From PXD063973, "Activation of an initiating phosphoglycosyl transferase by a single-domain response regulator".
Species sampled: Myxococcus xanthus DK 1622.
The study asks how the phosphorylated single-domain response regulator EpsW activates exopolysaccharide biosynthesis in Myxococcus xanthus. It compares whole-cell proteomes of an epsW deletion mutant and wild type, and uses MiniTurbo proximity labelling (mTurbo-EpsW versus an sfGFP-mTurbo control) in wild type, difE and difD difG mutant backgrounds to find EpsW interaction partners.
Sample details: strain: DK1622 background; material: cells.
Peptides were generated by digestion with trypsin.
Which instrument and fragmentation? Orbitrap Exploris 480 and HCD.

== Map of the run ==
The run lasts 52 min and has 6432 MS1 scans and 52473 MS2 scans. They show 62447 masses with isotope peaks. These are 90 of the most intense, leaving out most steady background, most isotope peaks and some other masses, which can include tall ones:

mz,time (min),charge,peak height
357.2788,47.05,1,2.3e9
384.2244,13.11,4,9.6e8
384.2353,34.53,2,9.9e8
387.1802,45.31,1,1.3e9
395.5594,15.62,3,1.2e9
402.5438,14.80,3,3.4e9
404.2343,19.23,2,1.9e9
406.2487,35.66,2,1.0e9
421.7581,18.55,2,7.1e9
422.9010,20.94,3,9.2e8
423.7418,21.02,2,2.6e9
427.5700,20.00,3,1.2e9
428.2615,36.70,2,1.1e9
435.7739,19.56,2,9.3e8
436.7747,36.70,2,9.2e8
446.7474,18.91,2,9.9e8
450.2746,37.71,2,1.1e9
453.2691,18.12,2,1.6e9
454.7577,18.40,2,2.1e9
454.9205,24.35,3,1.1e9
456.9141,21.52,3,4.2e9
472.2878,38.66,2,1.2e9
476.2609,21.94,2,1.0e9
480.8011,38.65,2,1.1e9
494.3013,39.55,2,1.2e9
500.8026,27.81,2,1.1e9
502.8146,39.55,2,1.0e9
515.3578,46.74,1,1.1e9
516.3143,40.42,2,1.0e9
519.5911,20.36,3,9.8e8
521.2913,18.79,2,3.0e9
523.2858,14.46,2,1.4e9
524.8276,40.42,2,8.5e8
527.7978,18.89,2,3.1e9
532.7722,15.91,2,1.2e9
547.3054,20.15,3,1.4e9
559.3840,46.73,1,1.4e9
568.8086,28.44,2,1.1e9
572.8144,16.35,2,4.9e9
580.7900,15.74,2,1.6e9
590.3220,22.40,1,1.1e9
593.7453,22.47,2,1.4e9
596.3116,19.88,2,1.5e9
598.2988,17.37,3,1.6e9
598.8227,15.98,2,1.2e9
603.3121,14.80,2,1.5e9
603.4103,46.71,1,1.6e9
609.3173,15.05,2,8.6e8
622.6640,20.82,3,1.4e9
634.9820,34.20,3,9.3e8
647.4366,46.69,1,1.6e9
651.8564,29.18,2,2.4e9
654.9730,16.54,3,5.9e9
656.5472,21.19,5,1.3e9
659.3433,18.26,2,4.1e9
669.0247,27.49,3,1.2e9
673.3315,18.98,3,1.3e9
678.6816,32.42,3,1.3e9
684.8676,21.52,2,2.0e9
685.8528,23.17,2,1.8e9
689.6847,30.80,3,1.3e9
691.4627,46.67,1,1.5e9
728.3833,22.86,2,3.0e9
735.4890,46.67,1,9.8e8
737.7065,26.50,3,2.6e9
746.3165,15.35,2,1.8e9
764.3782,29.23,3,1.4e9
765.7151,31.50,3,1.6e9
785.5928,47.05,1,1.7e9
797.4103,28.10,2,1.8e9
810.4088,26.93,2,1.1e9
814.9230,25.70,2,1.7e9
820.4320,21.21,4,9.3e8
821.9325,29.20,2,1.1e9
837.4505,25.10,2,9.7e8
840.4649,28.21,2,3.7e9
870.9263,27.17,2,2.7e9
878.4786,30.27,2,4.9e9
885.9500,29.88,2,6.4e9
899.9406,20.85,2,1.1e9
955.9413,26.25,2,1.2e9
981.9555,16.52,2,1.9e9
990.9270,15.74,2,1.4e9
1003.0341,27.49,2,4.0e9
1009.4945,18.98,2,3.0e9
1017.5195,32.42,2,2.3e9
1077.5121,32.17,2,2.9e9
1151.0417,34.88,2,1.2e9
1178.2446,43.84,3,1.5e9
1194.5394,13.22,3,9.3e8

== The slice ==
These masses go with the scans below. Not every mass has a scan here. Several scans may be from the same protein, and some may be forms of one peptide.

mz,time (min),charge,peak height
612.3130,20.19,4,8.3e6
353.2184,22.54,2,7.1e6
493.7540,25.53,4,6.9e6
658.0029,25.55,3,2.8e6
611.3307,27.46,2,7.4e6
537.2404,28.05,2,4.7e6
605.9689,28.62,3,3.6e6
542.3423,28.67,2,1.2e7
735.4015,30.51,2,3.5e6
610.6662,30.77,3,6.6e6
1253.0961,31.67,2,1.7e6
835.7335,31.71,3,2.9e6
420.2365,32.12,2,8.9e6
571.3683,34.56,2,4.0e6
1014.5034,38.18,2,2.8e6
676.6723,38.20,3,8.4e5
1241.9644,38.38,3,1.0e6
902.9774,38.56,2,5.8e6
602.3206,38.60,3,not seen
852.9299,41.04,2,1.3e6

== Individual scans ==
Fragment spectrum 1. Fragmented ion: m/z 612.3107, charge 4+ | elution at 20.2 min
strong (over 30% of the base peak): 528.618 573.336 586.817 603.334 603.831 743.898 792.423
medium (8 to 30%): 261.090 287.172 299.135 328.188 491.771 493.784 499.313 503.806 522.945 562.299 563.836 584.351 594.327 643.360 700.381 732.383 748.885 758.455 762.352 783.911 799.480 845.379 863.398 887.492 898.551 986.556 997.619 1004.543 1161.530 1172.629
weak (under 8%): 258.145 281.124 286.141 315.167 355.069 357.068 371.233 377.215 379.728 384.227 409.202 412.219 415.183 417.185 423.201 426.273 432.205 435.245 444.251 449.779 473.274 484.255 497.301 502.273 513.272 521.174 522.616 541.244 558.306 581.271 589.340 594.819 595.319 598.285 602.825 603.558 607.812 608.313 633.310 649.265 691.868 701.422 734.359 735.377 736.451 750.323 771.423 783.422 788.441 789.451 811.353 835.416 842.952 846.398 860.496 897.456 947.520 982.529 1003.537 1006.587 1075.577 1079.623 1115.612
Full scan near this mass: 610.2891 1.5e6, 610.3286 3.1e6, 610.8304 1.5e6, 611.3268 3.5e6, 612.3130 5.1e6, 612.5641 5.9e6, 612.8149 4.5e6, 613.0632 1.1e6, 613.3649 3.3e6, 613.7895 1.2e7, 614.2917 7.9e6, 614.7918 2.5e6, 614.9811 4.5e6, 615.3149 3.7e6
Candidate: LKEMMETPSNIGEVEGKPVTTR, high
Source protein: DNA polymerase III subunit alpha (dnaE, Q1D042)
Assigned peaks: internal-KE = 258.145, internal-EM = 261.090, internal-PSN-H2O = 281.124, internal-TPS = 286.141, y5++ = 287.172, internal-PSN = 299.135, internal-SNI = 315.167, b3 = 371.233, y3 = 377.215, y7++ = 379.728, internal-PSNI = 412.219, internal-ETPS = 415.183, b7-H2O++ = 423.201, internal-KPVT = 426.273, b7++ = 432.205, y8-H2O++ = 435.245, y8++ = 444.251, b4-H2O = 484.255, y9++ = 493.784, b4 = 502.273, internal-EMME = 521.174, y15+++ = 528.618, y10++ = 558.306, y16+++ = 562.299, y5 = 573.336, b10++ = 581.271, y11++ = 586.817, internal-PSNIGE = 598.285, precursor-H2O++++ = 607.812, b5 = 633.310, y12++ = 643.360, y13-NH3++ = 691.868, y13++ = 700.381, y6 = 701.422, a6 = 734.359, y14-NH3++ = 735.377, y14++ = 743.898, y7 = 758.455, b6 = 762.352, y15-H2O++ = 783.422, y15-NH3++ = 783.911, y15++ = 792.423, y16++ = 842.952, b7-H2O = 845.379, b7 = 863.398, y8 = 887.492, y9 = 986.556, y10 = 1115.612, b10 = 1161.530, y11 = 1172.629

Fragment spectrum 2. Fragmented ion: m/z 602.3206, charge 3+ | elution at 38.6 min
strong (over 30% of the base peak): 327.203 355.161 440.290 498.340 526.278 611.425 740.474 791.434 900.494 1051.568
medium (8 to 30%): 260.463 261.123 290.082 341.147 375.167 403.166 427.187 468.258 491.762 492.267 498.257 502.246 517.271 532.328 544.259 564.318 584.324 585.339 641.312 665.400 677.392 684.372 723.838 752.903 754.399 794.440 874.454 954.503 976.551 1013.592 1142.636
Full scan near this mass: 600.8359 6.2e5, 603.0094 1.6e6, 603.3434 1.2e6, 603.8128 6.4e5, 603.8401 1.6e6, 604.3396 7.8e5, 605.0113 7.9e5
Candidate: ITDVDPIPYNLLFER, high
Source protein: DNA polymerase III subunit alpha (dnaE, Q1D042)
Assigned peaks: internal-PYN = 375.167, y8-H2O++ = 517.271, y8++ = 526.278, b5 = 544.259, y4 = 564.318, b6 = 641.312, y5 = 677.392, b7 = 754.399, y6 = 791.434, y7 = 954.503, y8 = 1051.568
Probable co-eluting peptide: VQVIPQELC(cam)ELPLLR (3+), giving b3 = 327.203, y4 = 498.340, y5 = 611.425, b6 = 665.400, b7 = 794.440, y7 = 900.494

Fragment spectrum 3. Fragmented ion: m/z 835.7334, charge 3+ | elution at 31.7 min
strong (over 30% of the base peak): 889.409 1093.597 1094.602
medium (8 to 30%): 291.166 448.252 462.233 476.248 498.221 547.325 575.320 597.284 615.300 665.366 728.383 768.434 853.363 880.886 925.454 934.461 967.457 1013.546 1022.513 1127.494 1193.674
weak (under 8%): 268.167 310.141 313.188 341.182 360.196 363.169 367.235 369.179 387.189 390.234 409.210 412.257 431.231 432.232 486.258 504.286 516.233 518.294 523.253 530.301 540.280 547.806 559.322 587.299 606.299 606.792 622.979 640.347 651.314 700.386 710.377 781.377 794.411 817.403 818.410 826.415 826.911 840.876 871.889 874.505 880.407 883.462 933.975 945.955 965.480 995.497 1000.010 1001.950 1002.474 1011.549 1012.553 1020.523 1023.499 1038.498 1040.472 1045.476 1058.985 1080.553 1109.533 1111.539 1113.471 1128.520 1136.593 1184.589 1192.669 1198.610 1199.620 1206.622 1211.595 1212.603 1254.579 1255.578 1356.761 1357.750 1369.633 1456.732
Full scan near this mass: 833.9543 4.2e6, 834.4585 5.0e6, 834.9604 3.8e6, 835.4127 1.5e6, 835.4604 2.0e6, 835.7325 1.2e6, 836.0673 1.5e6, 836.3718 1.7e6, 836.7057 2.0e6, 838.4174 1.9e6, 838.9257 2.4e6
Candidate: ESGLEVLPPDVNQSDMEFGAVSGK, high
Source protein: DNA polymerase III subunit alpha (dnaE, Q1D042)
Assigned peaks: y3 = 291.166, internal-PPD = 310.141, b4-H2O = 369.179, b4 = 387.189, y4 = 390.234, internal-PPDV = 409.210, b5-H2O = 498.221, b5 = 516.233, y6 = 518.294, internal-PPDVN = 523.253, b6-H2O = 597.284, b6 = 615.300, internal-PPDVNQ = 651.314, y7 = 665.366, a7 = 700.386, b7-H2O = 710.377, b7 = 728.383, y8 = 794.411, y16++ = 840.876, y17-H2O++ = 880.407, y17-NH3++ = 880.886, y17++ = 889.409, y9 = 925.454, y18++ = 945.955, y19++ = 995.497, y10 = 1040.472, y11 = 1127.494, b11 = 1136.593, y12 = 1255.578

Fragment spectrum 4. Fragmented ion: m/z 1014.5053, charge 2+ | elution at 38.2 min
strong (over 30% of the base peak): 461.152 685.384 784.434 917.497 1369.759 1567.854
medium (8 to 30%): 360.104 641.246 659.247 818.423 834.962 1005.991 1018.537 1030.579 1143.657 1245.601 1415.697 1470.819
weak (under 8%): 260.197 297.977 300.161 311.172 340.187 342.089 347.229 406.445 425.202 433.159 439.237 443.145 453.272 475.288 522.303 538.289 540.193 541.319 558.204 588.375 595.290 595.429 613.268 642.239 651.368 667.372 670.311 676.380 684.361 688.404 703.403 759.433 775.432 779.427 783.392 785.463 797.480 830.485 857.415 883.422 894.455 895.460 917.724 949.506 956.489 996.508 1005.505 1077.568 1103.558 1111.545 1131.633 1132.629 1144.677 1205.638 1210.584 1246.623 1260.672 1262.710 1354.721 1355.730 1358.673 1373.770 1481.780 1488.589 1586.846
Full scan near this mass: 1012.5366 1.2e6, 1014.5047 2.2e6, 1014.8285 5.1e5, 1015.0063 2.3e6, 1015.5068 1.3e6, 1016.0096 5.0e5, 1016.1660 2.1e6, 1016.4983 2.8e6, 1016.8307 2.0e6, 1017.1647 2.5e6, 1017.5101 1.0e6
Candidate: DEDTPTPELIVDDIQSLK, high
Source protein: DNA polymerase III subunit alpha (dnaE, Q1D042)
Assigned peaks: y2 = 260.197, internal-PEL = 340.187, b3-H2O = 342.089, y3 = 347.229, b3 = 360.104, internal-PTPE = 425.202, a4 = 433.159, b4-H2O = 443.145, internal-PELI = 453.272, b4 = 461.152, y4 = 475.288, internal-PTPEL = 538.289, b5-H2O = 540.193, b5 = 558.204, y5 = 588.375, b6-H2O = 641.246, internal-PTPELI = 651.368, b6 = 659.247, y12-H2O++ = 676.380, y12++ = 685.384, y6 = 703.403, y14-H2O++ = 775.432, y14++ = 784.434, y7 = 818.423, y15++ = 834.962, y8 = 917.497, precursor-H2O++ = 1005.505, precursor-NH3++ = 1005.991, y9 = 1030.579, y10 = 1143.657, b11 = 1210.584, y12 = 1369.759, y13 = 1470.819, y14 = 1567.854

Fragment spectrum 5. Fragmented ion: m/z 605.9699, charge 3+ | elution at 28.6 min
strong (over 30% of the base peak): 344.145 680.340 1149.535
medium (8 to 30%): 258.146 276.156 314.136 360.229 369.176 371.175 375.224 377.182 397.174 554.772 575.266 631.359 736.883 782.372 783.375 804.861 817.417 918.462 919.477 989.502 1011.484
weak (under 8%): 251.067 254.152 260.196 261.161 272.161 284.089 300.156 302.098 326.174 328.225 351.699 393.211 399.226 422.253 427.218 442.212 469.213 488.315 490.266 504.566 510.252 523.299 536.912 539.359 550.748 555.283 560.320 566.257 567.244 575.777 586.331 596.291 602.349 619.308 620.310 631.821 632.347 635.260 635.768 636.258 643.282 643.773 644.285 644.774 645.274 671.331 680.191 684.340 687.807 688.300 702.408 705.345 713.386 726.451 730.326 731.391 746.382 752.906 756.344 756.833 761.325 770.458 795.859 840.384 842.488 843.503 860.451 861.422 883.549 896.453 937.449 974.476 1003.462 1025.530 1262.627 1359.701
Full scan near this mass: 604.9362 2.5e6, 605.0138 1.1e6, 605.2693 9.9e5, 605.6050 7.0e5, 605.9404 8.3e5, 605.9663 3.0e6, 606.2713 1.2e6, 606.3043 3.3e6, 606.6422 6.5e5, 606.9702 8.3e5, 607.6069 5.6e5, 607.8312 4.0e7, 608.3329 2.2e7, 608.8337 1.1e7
Candidate: DLDIPLC(cam)ATADAHYIK, high
Source protein: DNA polymerase III subunit alpha (dnaE, Q1D042)
Assigned peaks: y2 = 260.196, b3 = 344.145, internal-PLC(cam) = 371.175, internal-PLC(cam)A = 442.212, y4 = 560.320, y10-H2O++ = 566.257, y10++ = 575.266, y5 = 631.359, y11++ = 631.821, y12-H2O++ = 671.331, y12++ = 680.340, y13++ = 736.883, y6 = 746.382, y7 = 817.417, y8 = 918.462, y9 = 989.502, y10 = 1149.535, y11 = 1262.627

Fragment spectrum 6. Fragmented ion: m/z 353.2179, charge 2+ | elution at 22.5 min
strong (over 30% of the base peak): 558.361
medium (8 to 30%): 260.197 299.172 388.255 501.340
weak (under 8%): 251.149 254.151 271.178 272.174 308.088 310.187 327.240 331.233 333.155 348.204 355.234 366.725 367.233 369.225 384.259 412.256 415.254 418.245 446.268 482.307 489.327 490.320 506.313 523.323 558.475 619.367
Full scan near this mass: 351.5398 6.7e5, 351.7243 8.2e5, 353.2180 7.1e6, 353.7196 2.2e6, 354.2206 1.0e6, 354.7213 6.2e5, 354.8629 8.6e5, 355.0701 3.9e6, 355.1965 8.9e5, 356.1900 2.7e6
Candidate: FGLGAIK, high
Source protein: DNA polymerase III subunit alpha (dnaE, Q1D042)
Assigned peaks: y2 = 260.197, internal-GLGA = 299.172, y3 = 331.233, internal-LGAI = 355.234, y4 = 388.255, y5 = 501.340, y6 = 558.361

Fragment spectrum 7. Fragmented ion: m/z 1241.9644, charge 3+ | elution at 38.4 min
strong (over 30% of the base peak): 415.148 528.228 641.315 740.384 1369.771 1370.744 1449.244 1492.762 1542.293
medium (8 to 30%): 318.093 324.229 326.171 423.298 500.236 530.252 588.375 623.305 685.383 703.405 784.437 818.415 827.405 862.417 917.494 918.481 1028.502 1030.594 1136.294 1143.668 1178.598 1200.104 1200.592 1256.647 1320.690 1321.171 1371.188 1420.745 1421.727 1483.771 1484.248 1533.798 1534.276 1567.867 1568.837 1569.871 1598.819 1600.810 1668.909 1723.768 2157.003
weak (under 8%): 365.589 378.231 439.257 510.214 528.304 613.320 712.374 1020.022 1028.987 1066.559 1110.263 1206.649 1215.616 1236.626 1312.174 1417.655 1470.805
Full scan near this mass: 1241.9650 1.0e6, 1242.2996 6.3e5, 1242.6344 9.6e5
Relative to scan 4, the neutral mass is about 1695.88 Da heavier. Shared peaks include that scan's y8, y9, y10, y12, y12++, y13, y14 and y14++. Shifted by that mass: scan 4's b4 to 2157.003 (b20 here).
Candidate: SDDPILVSGTVQISQRDEDTPTPELIVDDIQSLK, high
Source protein: DNA polymerase III subunit alpha (dnaE, Q1D042)
Assigned peaks: b3 = 318.093, internal-PIL = 324.229, internal-DPI = 326.171, b4 = 415.148, internal-PILV = 423.298, internal-DPIL = 439.257, a5 = 500.236, b5-H2O = 510.214, b5 = 528.228, y5 = 588.375, a6 = 613.320, b6-H2O = 623.305, b6 = 641.315, y12++ = 685.383, y6 = 703.405, b7 = 740.384, y14++ = 784.437, y7 = 818.415, b8 = 827.405, y8 = 917.494, b19++ = 1028.502, y9 = 1030.594, b11-H2O = 1066.559, y10 = 1143.668, y21++ = 1200.104, y22++ = 1256.647, y23-NH3++ = 1312.174, y23++ = 1320.690, y12 = 1369.771, y25++ = 1420.745, y26++ = 1449.244, y13 = 1470.805, y27-H2O++ = 1483.771, y27-NH3++ = 1484.248, y27++ = 1492.762, y28-NH3++ = 1533.798, y28++ = 1542.293, y14 = 1567.867, y29++ = 1598.819, y15 = 1668.909, b20 = 2157.003

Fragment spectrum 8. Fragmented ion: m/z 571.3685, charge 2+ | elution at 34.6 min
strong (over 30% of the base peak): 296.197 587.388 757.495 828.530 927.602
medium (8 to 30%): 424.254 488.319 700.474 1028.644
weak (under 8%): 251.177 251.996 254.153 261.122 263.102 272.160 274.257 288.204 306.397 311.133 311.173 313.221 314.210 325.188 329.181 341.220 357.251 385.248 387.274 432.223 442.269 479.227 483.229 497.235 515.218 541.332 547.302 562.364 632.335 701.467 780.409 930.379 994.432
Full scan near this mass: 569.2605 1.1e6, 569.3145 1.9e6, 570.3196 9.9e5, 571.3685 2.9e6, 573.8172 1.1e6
Candidate: LTVAGIVTVLR, high
Source protein: DNA polymerase III subunit alpha (dnaE, Q1D042)
Assigned peaks: internal-TVA-H2O = 254.153, internal-TVA = 272.160, y2 = 288.204, b3-H2O = 296.197, b3 = 314.210, internal-TVAG = 329.181, internal-VAGI = 341.220, a4 = 357.251, b4 = 385.248, y3 = 387.274, b5-H2O = 424.254, b5 = 442.269, y4 = 488.319, precursor-H2O++ = 562.364, y5 = 587.388, y6 = 700.474, y7 = 757.495, y8 = 828.530, y9 = 927.602, y10 = 1028.644

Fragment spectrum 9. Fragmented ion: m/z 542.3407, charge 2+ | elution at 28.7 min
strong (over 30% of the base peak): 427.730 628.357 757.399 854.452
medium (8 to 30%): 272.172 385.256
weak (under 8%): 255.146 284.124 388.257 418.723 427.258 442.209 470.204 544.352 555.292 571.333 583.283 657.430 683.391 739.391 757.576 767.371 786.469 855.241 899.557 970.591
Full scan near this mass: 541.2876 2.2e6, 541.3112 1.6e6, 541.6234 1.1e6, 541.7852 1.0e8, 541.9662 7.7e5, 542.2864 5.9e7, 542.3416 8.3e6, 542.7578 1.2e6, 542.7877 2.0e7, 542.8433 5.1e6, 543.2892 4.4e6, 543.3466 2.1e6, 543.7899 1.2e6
Candidate: LALEIGVIQK, fairly high
Source protein: DNA polymerase III subunit alpha (dnaE, Q1D042)
Assigned peaks: y3 = 388.257, b4 = 427.258, y5 = 544.352, y6 = 657.430, y7 = 786.469, y8 = 899.557, y9 = 970.591
Probable co-eluting peptide: DLPEGWIPR (2+), giving y2 = 272.172, y3 = 385.256, y4 = 571.333, y5 = 628.357, y6 = 757.399, y7 = 854.452

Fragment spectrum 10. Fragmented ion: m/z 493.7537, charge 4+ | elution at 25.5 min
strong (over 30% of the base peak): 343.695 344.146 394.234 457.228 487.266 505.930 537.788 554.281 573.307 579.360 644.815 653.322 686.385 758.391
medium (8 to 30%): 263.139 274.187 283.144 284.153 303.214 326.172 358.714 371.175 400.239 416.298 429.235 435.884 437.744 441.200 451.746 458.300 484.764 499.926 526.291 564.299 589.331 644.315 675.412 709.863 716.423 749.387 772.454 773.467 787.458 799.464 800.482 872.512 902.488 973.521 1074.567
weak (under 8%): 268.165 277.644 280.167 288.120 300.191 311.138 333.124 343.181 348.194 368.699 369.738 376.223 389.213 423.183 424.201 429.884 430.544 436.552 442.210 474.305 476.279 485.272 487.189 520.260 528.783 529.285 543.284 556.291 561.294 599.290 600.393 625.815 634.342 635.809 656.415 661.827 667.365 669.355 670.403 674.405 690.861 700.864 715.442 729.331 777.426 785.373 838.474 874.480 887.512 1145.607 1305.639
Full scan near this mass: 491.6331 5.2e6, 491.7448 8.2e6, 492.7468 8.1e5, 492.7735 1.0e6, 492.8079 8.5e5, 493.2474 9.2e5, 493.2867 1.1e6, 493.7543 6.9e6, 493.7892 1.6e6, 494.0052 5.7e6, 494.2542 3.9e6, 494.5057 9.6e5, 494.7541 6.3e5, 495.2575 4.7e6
Compared with scan 5, the neutral mass is about 156.10 Da heavier. Shared peaks include that scan's b3. Moved by the same mass: that scan's y2 to 416.298 (y3 here), y4 to 716.423 (y5 here), y5 to 787.458 (y6 here), y6 to 902.488 (y7 here), y7 to 973.521 (y8 here).
Candidate: DLDIPLC(cam)ATADAHYIKR, high
Source protein: DNA polymerase III subunit alpha (dnaE, Q1D042)
Assigned peaks: internal-TAD = 288.120, y2 = 303.214, internal-DIP = 326.172, internal-C(cam)AT = 333.124, b3 = 344.146, y5++ = 358.714, internal-PLC(cam) = 371.175, y6++ = 394.234, y3 = 416.298, a4 = 429.235, y11+++ = 435.884, internal-PLC(cam)A = 442.210, y7++ = 451.746, b4 = 457.228, y8++ = 487.266, y13+++ = 505.930, a5 = 526.291, y9-H2O++ = 528.783, y9-H2O++ iso1 = 529.285, y9++ = 537.788, b5 = 554.281, y10-H2O++ = 564.299, y10++ = 573.307, y4 = 579.360, y11-H2O++ = 644.315, y11-NH3++ = 644.815, y11++ = 653.322, b6 = 667.365, y12-H2O++ = 700.864, y12++ = 709.863, y5 = 716.423, y13-H2O++ = 749.387, y13++ = 758.391, y6 = 787.458, y7 = 902.488, y8 = 973.521, y9 = 1074.567, y10 = 1145.607, y11 = 1305.639

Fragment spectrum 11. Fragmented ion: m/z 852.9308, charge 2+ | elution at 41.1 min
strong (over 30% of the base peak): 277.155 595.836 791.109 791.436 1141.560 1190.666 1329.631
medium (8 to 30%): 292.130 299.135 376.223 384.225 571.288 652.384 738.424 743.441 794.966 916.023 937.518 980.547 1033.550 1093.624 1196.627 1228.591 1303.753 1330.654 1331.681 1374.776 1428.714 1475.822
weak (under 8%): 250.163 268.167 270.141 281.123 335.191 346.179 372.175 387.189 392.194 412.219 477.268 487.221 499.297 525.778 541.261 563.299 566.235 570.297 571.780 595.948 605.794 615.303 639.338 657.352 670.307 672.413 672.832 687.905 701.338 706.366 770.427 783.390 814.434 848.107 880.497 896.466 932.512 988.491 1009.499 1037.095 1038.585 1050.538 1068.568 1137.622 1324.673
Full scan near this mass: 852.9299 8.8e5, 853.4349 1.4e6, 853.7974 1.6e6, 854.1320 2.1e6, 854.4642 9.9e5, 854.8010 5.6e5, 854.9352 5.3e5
Candidate: LYVTSPTEMLEFFK, fairly high
Source protein: DNA polymerase III subunit alpha (dnaE, Q1D042)
Assigned peaks: b2 = 277.155, b3 = 376.223, internal-TSPT = 387.189, b4 = 477.268, y4 = 570.297, y9++ = 571.288, y10-H2O++ = 605.794, y9 = 1141.560, y10 = 1228.591, y11 = 1329.631, y12 = 1428.714

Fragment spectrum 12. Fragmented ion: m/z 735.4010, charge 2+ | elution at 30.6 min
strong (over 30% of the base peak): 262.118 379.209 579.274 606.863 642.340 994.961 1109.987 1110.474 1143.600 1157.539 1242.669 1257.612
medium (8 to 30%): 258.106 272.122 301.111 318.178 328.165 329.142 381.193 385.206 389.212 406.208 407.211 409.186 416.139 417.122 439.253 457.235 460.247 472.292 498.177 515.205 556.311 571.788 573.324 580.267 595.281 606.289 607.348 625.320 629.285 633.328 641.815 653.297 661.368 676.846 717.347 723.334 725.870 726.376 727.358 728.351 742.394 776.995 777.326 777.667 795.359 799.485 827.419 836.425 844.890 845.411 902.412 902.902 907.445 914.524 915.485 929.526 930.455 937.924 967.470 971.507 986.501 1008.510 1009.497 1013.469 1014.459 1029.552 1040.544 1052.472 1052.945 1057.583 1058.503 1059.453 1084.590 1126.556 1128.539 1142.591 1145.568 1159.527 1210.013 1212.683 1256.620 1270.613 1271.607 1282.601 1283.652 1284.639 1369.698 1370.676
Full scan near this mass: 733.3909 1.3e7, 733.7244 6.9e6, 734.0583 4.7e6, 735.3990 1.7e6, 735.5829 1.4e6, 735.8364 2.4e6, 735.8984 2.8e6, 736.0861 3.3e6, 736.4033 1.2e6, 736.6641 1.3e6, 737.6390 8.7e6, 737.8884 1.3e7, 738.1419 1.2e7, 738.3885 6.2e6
Candidate: VQVNDDLLLAVDR, fairly high
Source protein: DNA polymerase III subunit alpha (dnaE, Q1D042)
Assigned peaks: y3 = 389.212, y4 = 460.247, y5-NH3 = 556.311, y5 = 573.324, b6-H2O = 653.297, y12-H2O++ = 676.846, y7 = 799.485, y8 = 914.524, y9 = 1029.552, y10-NH3 = 1126.556, y10 = 1143.600, y11 = 1242.669
Probable co-eluting peptide: GFGFIAQDDGGADVFC(cam)HHTAIQTDGFR (4+), giving b3 = 262.118, y3 = 379.209, b4 = 409.186, y5 = 595.281, y6 = 723.334, y7 = 836.425, y9 = 1008.510, y10 = 1145.568

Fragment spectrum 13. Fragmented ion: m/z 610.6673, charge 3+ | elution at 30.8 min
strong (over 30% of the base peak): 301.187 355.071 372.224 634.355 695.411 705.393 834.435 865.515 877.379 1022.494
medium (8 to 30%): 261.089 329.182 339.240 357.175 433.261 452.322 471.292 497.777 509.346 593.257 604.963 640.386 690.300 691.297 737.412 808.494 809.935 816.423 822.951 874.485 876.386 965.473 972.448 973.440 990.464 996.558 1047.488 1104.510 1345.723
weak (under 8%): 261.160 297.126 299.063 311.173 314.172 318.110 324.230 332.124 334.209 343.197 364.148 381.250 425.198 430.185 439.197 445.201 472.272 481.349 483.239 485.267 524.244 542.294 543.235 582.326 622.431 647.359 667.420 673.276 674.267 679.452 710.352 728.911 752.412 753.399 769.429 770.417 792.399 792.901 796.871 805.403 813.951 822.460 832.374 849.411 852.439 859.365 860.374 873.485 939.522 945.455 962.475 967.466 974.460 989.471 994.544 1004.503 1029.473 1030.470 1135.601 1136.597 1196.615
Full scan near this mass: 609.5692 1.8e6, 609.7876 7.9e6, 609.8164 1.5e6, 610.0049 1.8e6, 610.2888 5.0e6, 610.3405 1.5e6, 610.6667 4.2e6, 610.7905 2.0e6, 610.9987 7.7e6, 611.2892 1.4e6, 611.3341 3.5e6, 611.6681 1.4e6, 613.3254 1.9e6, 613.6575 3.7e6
Candidate: DAGIKPILGMEAYVAGPK, high
Source protein: DNA polymerase III subunit alpha (dnaE, Q1D042)
Assigned peaks: internal-ME = 261.089, y3 = 301.187, internal-GME = 318.110, internal-PIL = 324.230, a4 = 329.182, internal-IKP = 339.240, b4 = 357.175, internal-EAY = 364.148, y4 = 372.224, internal-PILG = 381.250, b9++ = 433.261, internal-IKPI = 452.322, y5 = 471.292, y9++ = 483.239, b5 = 485.267, b6 = 582.326, y6 = 634.355, b7 = 695.411, y7 = 705.393, y14++ = 737.412, b8 = 808.494, y16-NH3++ = 813.951, y8-H2O = 816.423, y16++ = 822.460, y8 = 834.435, b9 = 865.515, y9 = 965.473, b10 = 996.558, y10-H2O = 1004.503, y10 = 1022.494, y11 = 1135.601, y11 iso1 = 1136.597, b12 = 1196.615, y13 = 1345.723

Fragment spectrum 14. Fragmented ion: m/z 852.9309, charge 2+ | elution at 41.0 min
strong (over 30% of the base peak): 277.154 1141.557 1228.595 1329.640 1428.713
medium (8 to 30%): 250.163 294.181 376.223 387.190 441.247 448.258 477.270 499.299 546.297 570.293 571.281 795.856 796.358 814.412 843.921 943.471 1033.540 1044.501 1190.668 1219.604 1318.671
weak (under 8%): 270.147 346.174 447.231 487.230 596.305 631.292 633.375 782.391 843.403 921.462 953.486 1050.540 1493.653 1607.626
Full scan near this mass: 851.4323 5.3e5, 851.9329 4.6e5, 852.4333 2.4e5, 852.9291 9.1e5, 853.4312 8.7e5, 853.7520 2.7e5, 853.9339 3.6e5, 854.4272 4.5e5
The same precursor as scan 11 and at about the same time. Shared peaks include scan 11's b3, b4, y4, y9, y9++, y10, y11 and y12.
Candidate: LYVTSPTEMLEFFK, high
Source protein: DNA polymerase III subunit alpha (dnaE, Q1D042)
Assigned peaks: b2 = 277.154, y2 = 294.181, b3 = 376.223, internal-TSPT = 387.190, y3 = 441.247, b4 = 477.270, b5-H2O = 546.297, y4 = 570.293, y9++ = 571.281, y6 = 814.412, precursor-H2O++ = 843.921, y7 = 943.471, y8 = 1044.501, y9 = 1141.557, y10 = 1228.595, y11 = 1329.640, y12 = 1428.713

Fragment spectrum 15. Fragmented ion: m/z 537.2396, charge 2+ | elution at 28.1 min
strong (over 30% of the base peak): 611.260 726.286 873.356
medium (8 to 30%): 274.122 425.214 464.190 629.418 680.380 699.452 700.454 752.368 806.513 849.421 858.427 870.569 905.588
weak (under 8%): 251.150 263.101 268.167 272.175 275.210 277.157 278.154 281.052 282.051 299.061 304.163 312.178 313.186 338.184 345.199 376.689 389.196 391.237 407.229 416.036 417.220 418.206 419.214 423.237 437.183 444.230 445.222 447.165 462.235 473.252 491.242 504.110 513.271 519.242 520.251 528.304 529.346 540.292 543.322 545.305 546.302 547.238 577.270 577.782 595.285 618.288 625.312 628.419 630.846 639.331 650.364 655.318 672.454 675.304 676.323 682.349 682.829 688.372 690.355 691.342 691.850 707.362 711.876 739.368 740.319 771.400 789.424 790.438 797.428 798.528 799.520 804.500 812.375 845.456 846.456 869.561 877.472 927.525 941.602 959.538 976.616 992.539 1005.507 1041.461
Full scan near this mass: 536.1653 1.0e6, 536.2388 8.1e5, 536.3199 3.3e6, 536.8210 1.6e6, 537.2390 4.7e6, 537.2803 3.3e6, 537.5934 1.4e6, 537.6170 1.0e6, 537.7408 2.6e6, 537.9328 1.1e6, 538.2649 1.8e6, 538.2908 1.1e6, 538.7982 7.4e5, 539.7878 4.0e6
Candidate: SLFDFC(cam)ER, high
Source protein: DNA polymerase III subunit alpha (dnaE, Q1D042)
Assigned peaks: y2 = 304.163, y6++ = 437.183, y3-NH3 = 447.165, y3 = 464.190, y4 = 611.260, y5 = 726.286, y6 = 873.356

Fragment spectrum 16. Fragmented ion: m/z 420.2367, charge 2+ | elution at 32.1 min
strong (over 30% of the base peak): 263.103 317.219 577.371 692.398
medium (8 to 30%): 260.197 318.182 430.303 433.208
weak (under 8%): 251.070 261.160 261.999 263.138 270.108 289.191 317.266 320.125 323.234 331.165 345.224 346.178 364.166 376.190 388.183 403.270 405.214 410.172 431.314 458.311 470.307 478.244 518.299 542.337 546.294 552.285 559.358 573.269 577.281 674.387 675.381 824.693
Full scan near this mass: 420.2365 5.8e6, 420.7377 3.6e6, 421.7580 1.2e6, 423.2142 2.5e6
Candidate: FDFLGLK, high
Source protein: DNA polymerase III subunit alpha (dnaE, Q1D042)
Assigned peaks: y2 = 260.197, internal-FL = 261.160, b2 = 263.103, y5++ = 289.191, y3 = 317.219, internal-FLG = 318.182, internal-DFL = 376.190, b3 = 410.172, y4 = 430.303, internal-DFLG = 433.208, y5 = 577.371, y6-H2O = 674.387, y6 = 692.398

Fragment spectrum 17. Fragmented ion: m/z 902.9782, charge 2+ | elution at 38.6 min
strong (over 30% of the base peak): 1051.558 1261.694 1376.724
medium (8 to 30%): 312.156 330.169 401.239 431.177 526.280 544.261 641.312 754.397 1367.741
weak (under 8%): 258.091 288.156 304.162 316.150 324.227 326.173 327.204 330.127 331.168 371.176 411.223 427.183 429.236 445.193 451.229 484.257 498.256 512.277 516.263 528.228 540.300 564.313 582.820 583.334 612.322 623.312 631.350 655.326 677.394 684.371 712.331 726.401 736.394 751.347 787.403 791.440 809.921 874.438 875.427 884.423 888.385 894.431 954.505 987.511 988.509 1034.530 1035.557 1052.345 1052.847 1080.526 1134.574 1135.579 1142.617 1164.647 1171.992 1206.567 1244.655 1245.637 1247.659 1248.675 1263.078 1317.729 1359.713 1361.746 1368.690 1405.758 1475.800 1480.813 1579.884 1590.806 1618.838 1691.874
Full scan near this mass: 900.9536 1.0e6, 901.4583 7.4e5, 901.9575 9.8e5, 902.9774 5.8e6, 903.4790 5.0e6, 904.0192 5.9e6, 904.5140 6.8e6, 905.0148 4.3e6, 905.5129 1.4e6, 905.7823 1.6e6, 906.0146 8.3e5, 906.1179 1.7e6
The same neutral mass as scan 2, in a different charge state and at about the same time. Shared peaks include scan 2's b6, b7, y4, y5, y6, y7, y8 and y8++.
Candidate: ITDVDPIPYNLLFER, high
Source protein: DNA polymerase III subunit alpha (dnaE, Q1D042)
Assigned peaks: y2 = 304.162, b3-H2O = 312.156, internal-TDV = 316.150, internal-DPI = 326.173, internal-DVD = 330.127, b3 = 330.169, a4 = 401.239, b4-H2O = 411.223, internal-DVDP = 427.183, b4 = 429.236, internal-TDVD = 431.177, y3 = 451.229, a5 = 516.263, y8++ = 526.280, b5 = 544.261, y4 = 564.313, y9++ = 582.820, b6-H2O = 623.312, y10++ = 631.350, b6 = 641.312, y5 = 677.394, a7 = 726.401, b7-H2O = 736.394, b7 = 754.397, y13-NH3++ = 787.403, y6 = 791.440, y7 = 954.505, y8-NH3 = 1034.530, y8 = 1051.558, y9 = 1164.647, y10-NH3 = 1244.655, y10 = 1261.694, y11-NH3 = 1359.713, y11 = 1376.724, y12 = 1475.800, y13 = 1590.806, y14 = 1691.874

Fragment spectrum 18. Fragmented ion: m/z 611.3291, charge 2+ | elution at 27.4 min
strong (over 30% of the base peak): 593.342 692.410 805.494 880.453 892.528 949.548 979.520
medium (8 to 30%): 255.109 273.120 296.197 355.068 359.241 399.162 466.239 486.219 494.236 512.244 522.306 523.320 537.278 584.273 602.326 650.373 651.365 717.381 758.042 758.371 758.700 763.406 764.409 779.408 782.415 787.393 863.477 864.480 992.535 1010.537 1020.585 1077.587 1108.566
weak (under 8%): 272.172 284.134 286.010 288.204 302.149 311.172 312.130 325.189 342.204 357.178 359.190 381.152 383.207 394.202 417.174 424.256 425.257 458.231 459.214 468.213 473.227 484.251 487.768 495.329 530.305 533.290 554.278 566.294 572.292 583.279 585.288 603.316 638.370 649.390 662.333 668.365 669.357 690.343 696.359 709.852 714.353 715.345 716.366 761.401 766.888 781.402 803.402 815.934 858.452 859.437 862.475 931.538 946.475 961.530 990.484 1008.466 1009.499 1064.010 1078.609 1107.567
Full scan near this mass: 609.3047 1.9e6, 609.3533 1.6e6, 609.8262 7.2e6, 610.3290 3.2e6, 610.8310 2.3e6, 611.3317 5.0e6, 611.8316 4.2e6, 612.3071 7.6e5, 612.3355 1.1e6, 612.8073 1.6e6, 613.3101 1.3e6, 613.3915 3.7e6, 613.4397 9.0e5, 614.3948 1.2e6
Candidate: GSGAGSLVAYALR, fairly high
Source protein: DNA polymerase III subunit alpha (dnaE, Q1D042)
Assigned peaks: b4-H2O = 255.109, b4 = 273.120, y2 = 288.204, b5-H2O = 312.130, y3 = 359.241, b6-H2O = 399.162, b6 = 417.174, b7-H2O = 512.244, y4 = 522.306, y11-H2O++ = 530.305, y5 = 593.342, precursor-H2O++ = 602.326, y6 = 692.410, y7 = 805.494, y8 = 892.528, y9-H2O = 931.538, y9 = 949.548, y10 = 1020.585

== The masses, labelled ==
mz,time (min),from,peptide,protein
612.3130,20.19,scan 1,LKEMMETPSNIGEVEGKPVTTR,dnaE
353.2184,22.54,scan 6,FGLGAIK,dnaE
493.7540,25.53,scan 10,DLDIPLC(cam)ATADAHYIKR,dnaE
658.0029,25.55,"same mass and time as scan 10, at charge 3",DLDIPLC(cam)ATADAHYIKR,dnaE
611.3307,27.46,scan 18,GSGAGSLVAYALR,dnaE
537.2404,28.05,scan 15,SLFDFC(cam)ER,dnaE
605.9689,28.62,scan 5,DLDIPLC(cam)ATADAHYIK,dnaE
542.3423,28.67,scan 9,LALEIGVIQK,dnaE
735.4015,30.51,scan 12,VQVNDDLLLAVDR,dnaE
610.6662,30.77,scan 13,DAGIKPILGMEAYVAGPK,dnaE
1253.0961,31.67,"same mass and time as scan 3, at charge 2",ESGLEVLPPDVNQSDMEFGAVSGK,dnaE
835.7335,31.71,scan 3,ESGLEVLPPDVNQSDMEFGAVSGK,dnaE
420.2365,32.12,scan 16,FDFLGLK,dnaE
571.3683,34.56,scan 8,LTVAGIVTVLR,dnaE
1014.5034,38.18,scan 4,DEDTPTPELIVDDIQSLK,dnaE
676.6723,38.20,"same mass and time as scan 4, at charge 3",DEDTPTPELIVDDIQSLK,dnaE
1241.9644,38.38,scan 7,SDDPILVSGTVQISQRDEDTPTPELIVDDIQSLK,dnaE
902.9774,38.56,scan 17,ITDVDPIPYNLLFER,dnaE
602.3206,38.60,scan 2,ITDVDPIPYNLLFER,dnaE
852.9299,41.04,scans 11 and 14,LYVTSPTEMLEFFK,dnaE

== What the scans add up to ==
- Scans 1, 2, 3, 4, 5, 6, 7, 8, 9, 10, 11, 12, 13, 14, 15, 16, 17 and 18: 16 peptides of DNA polymerase III subunit alpha (dnaE, Q1D042). These scans cover residues 56-73, 193-209, 240-253, 327-336, 365-392, 483-504, 566-572, 809-832, 835-841, 862-869, 998-1008, 1069-1102 and 1163-1175 of its 1185 residues.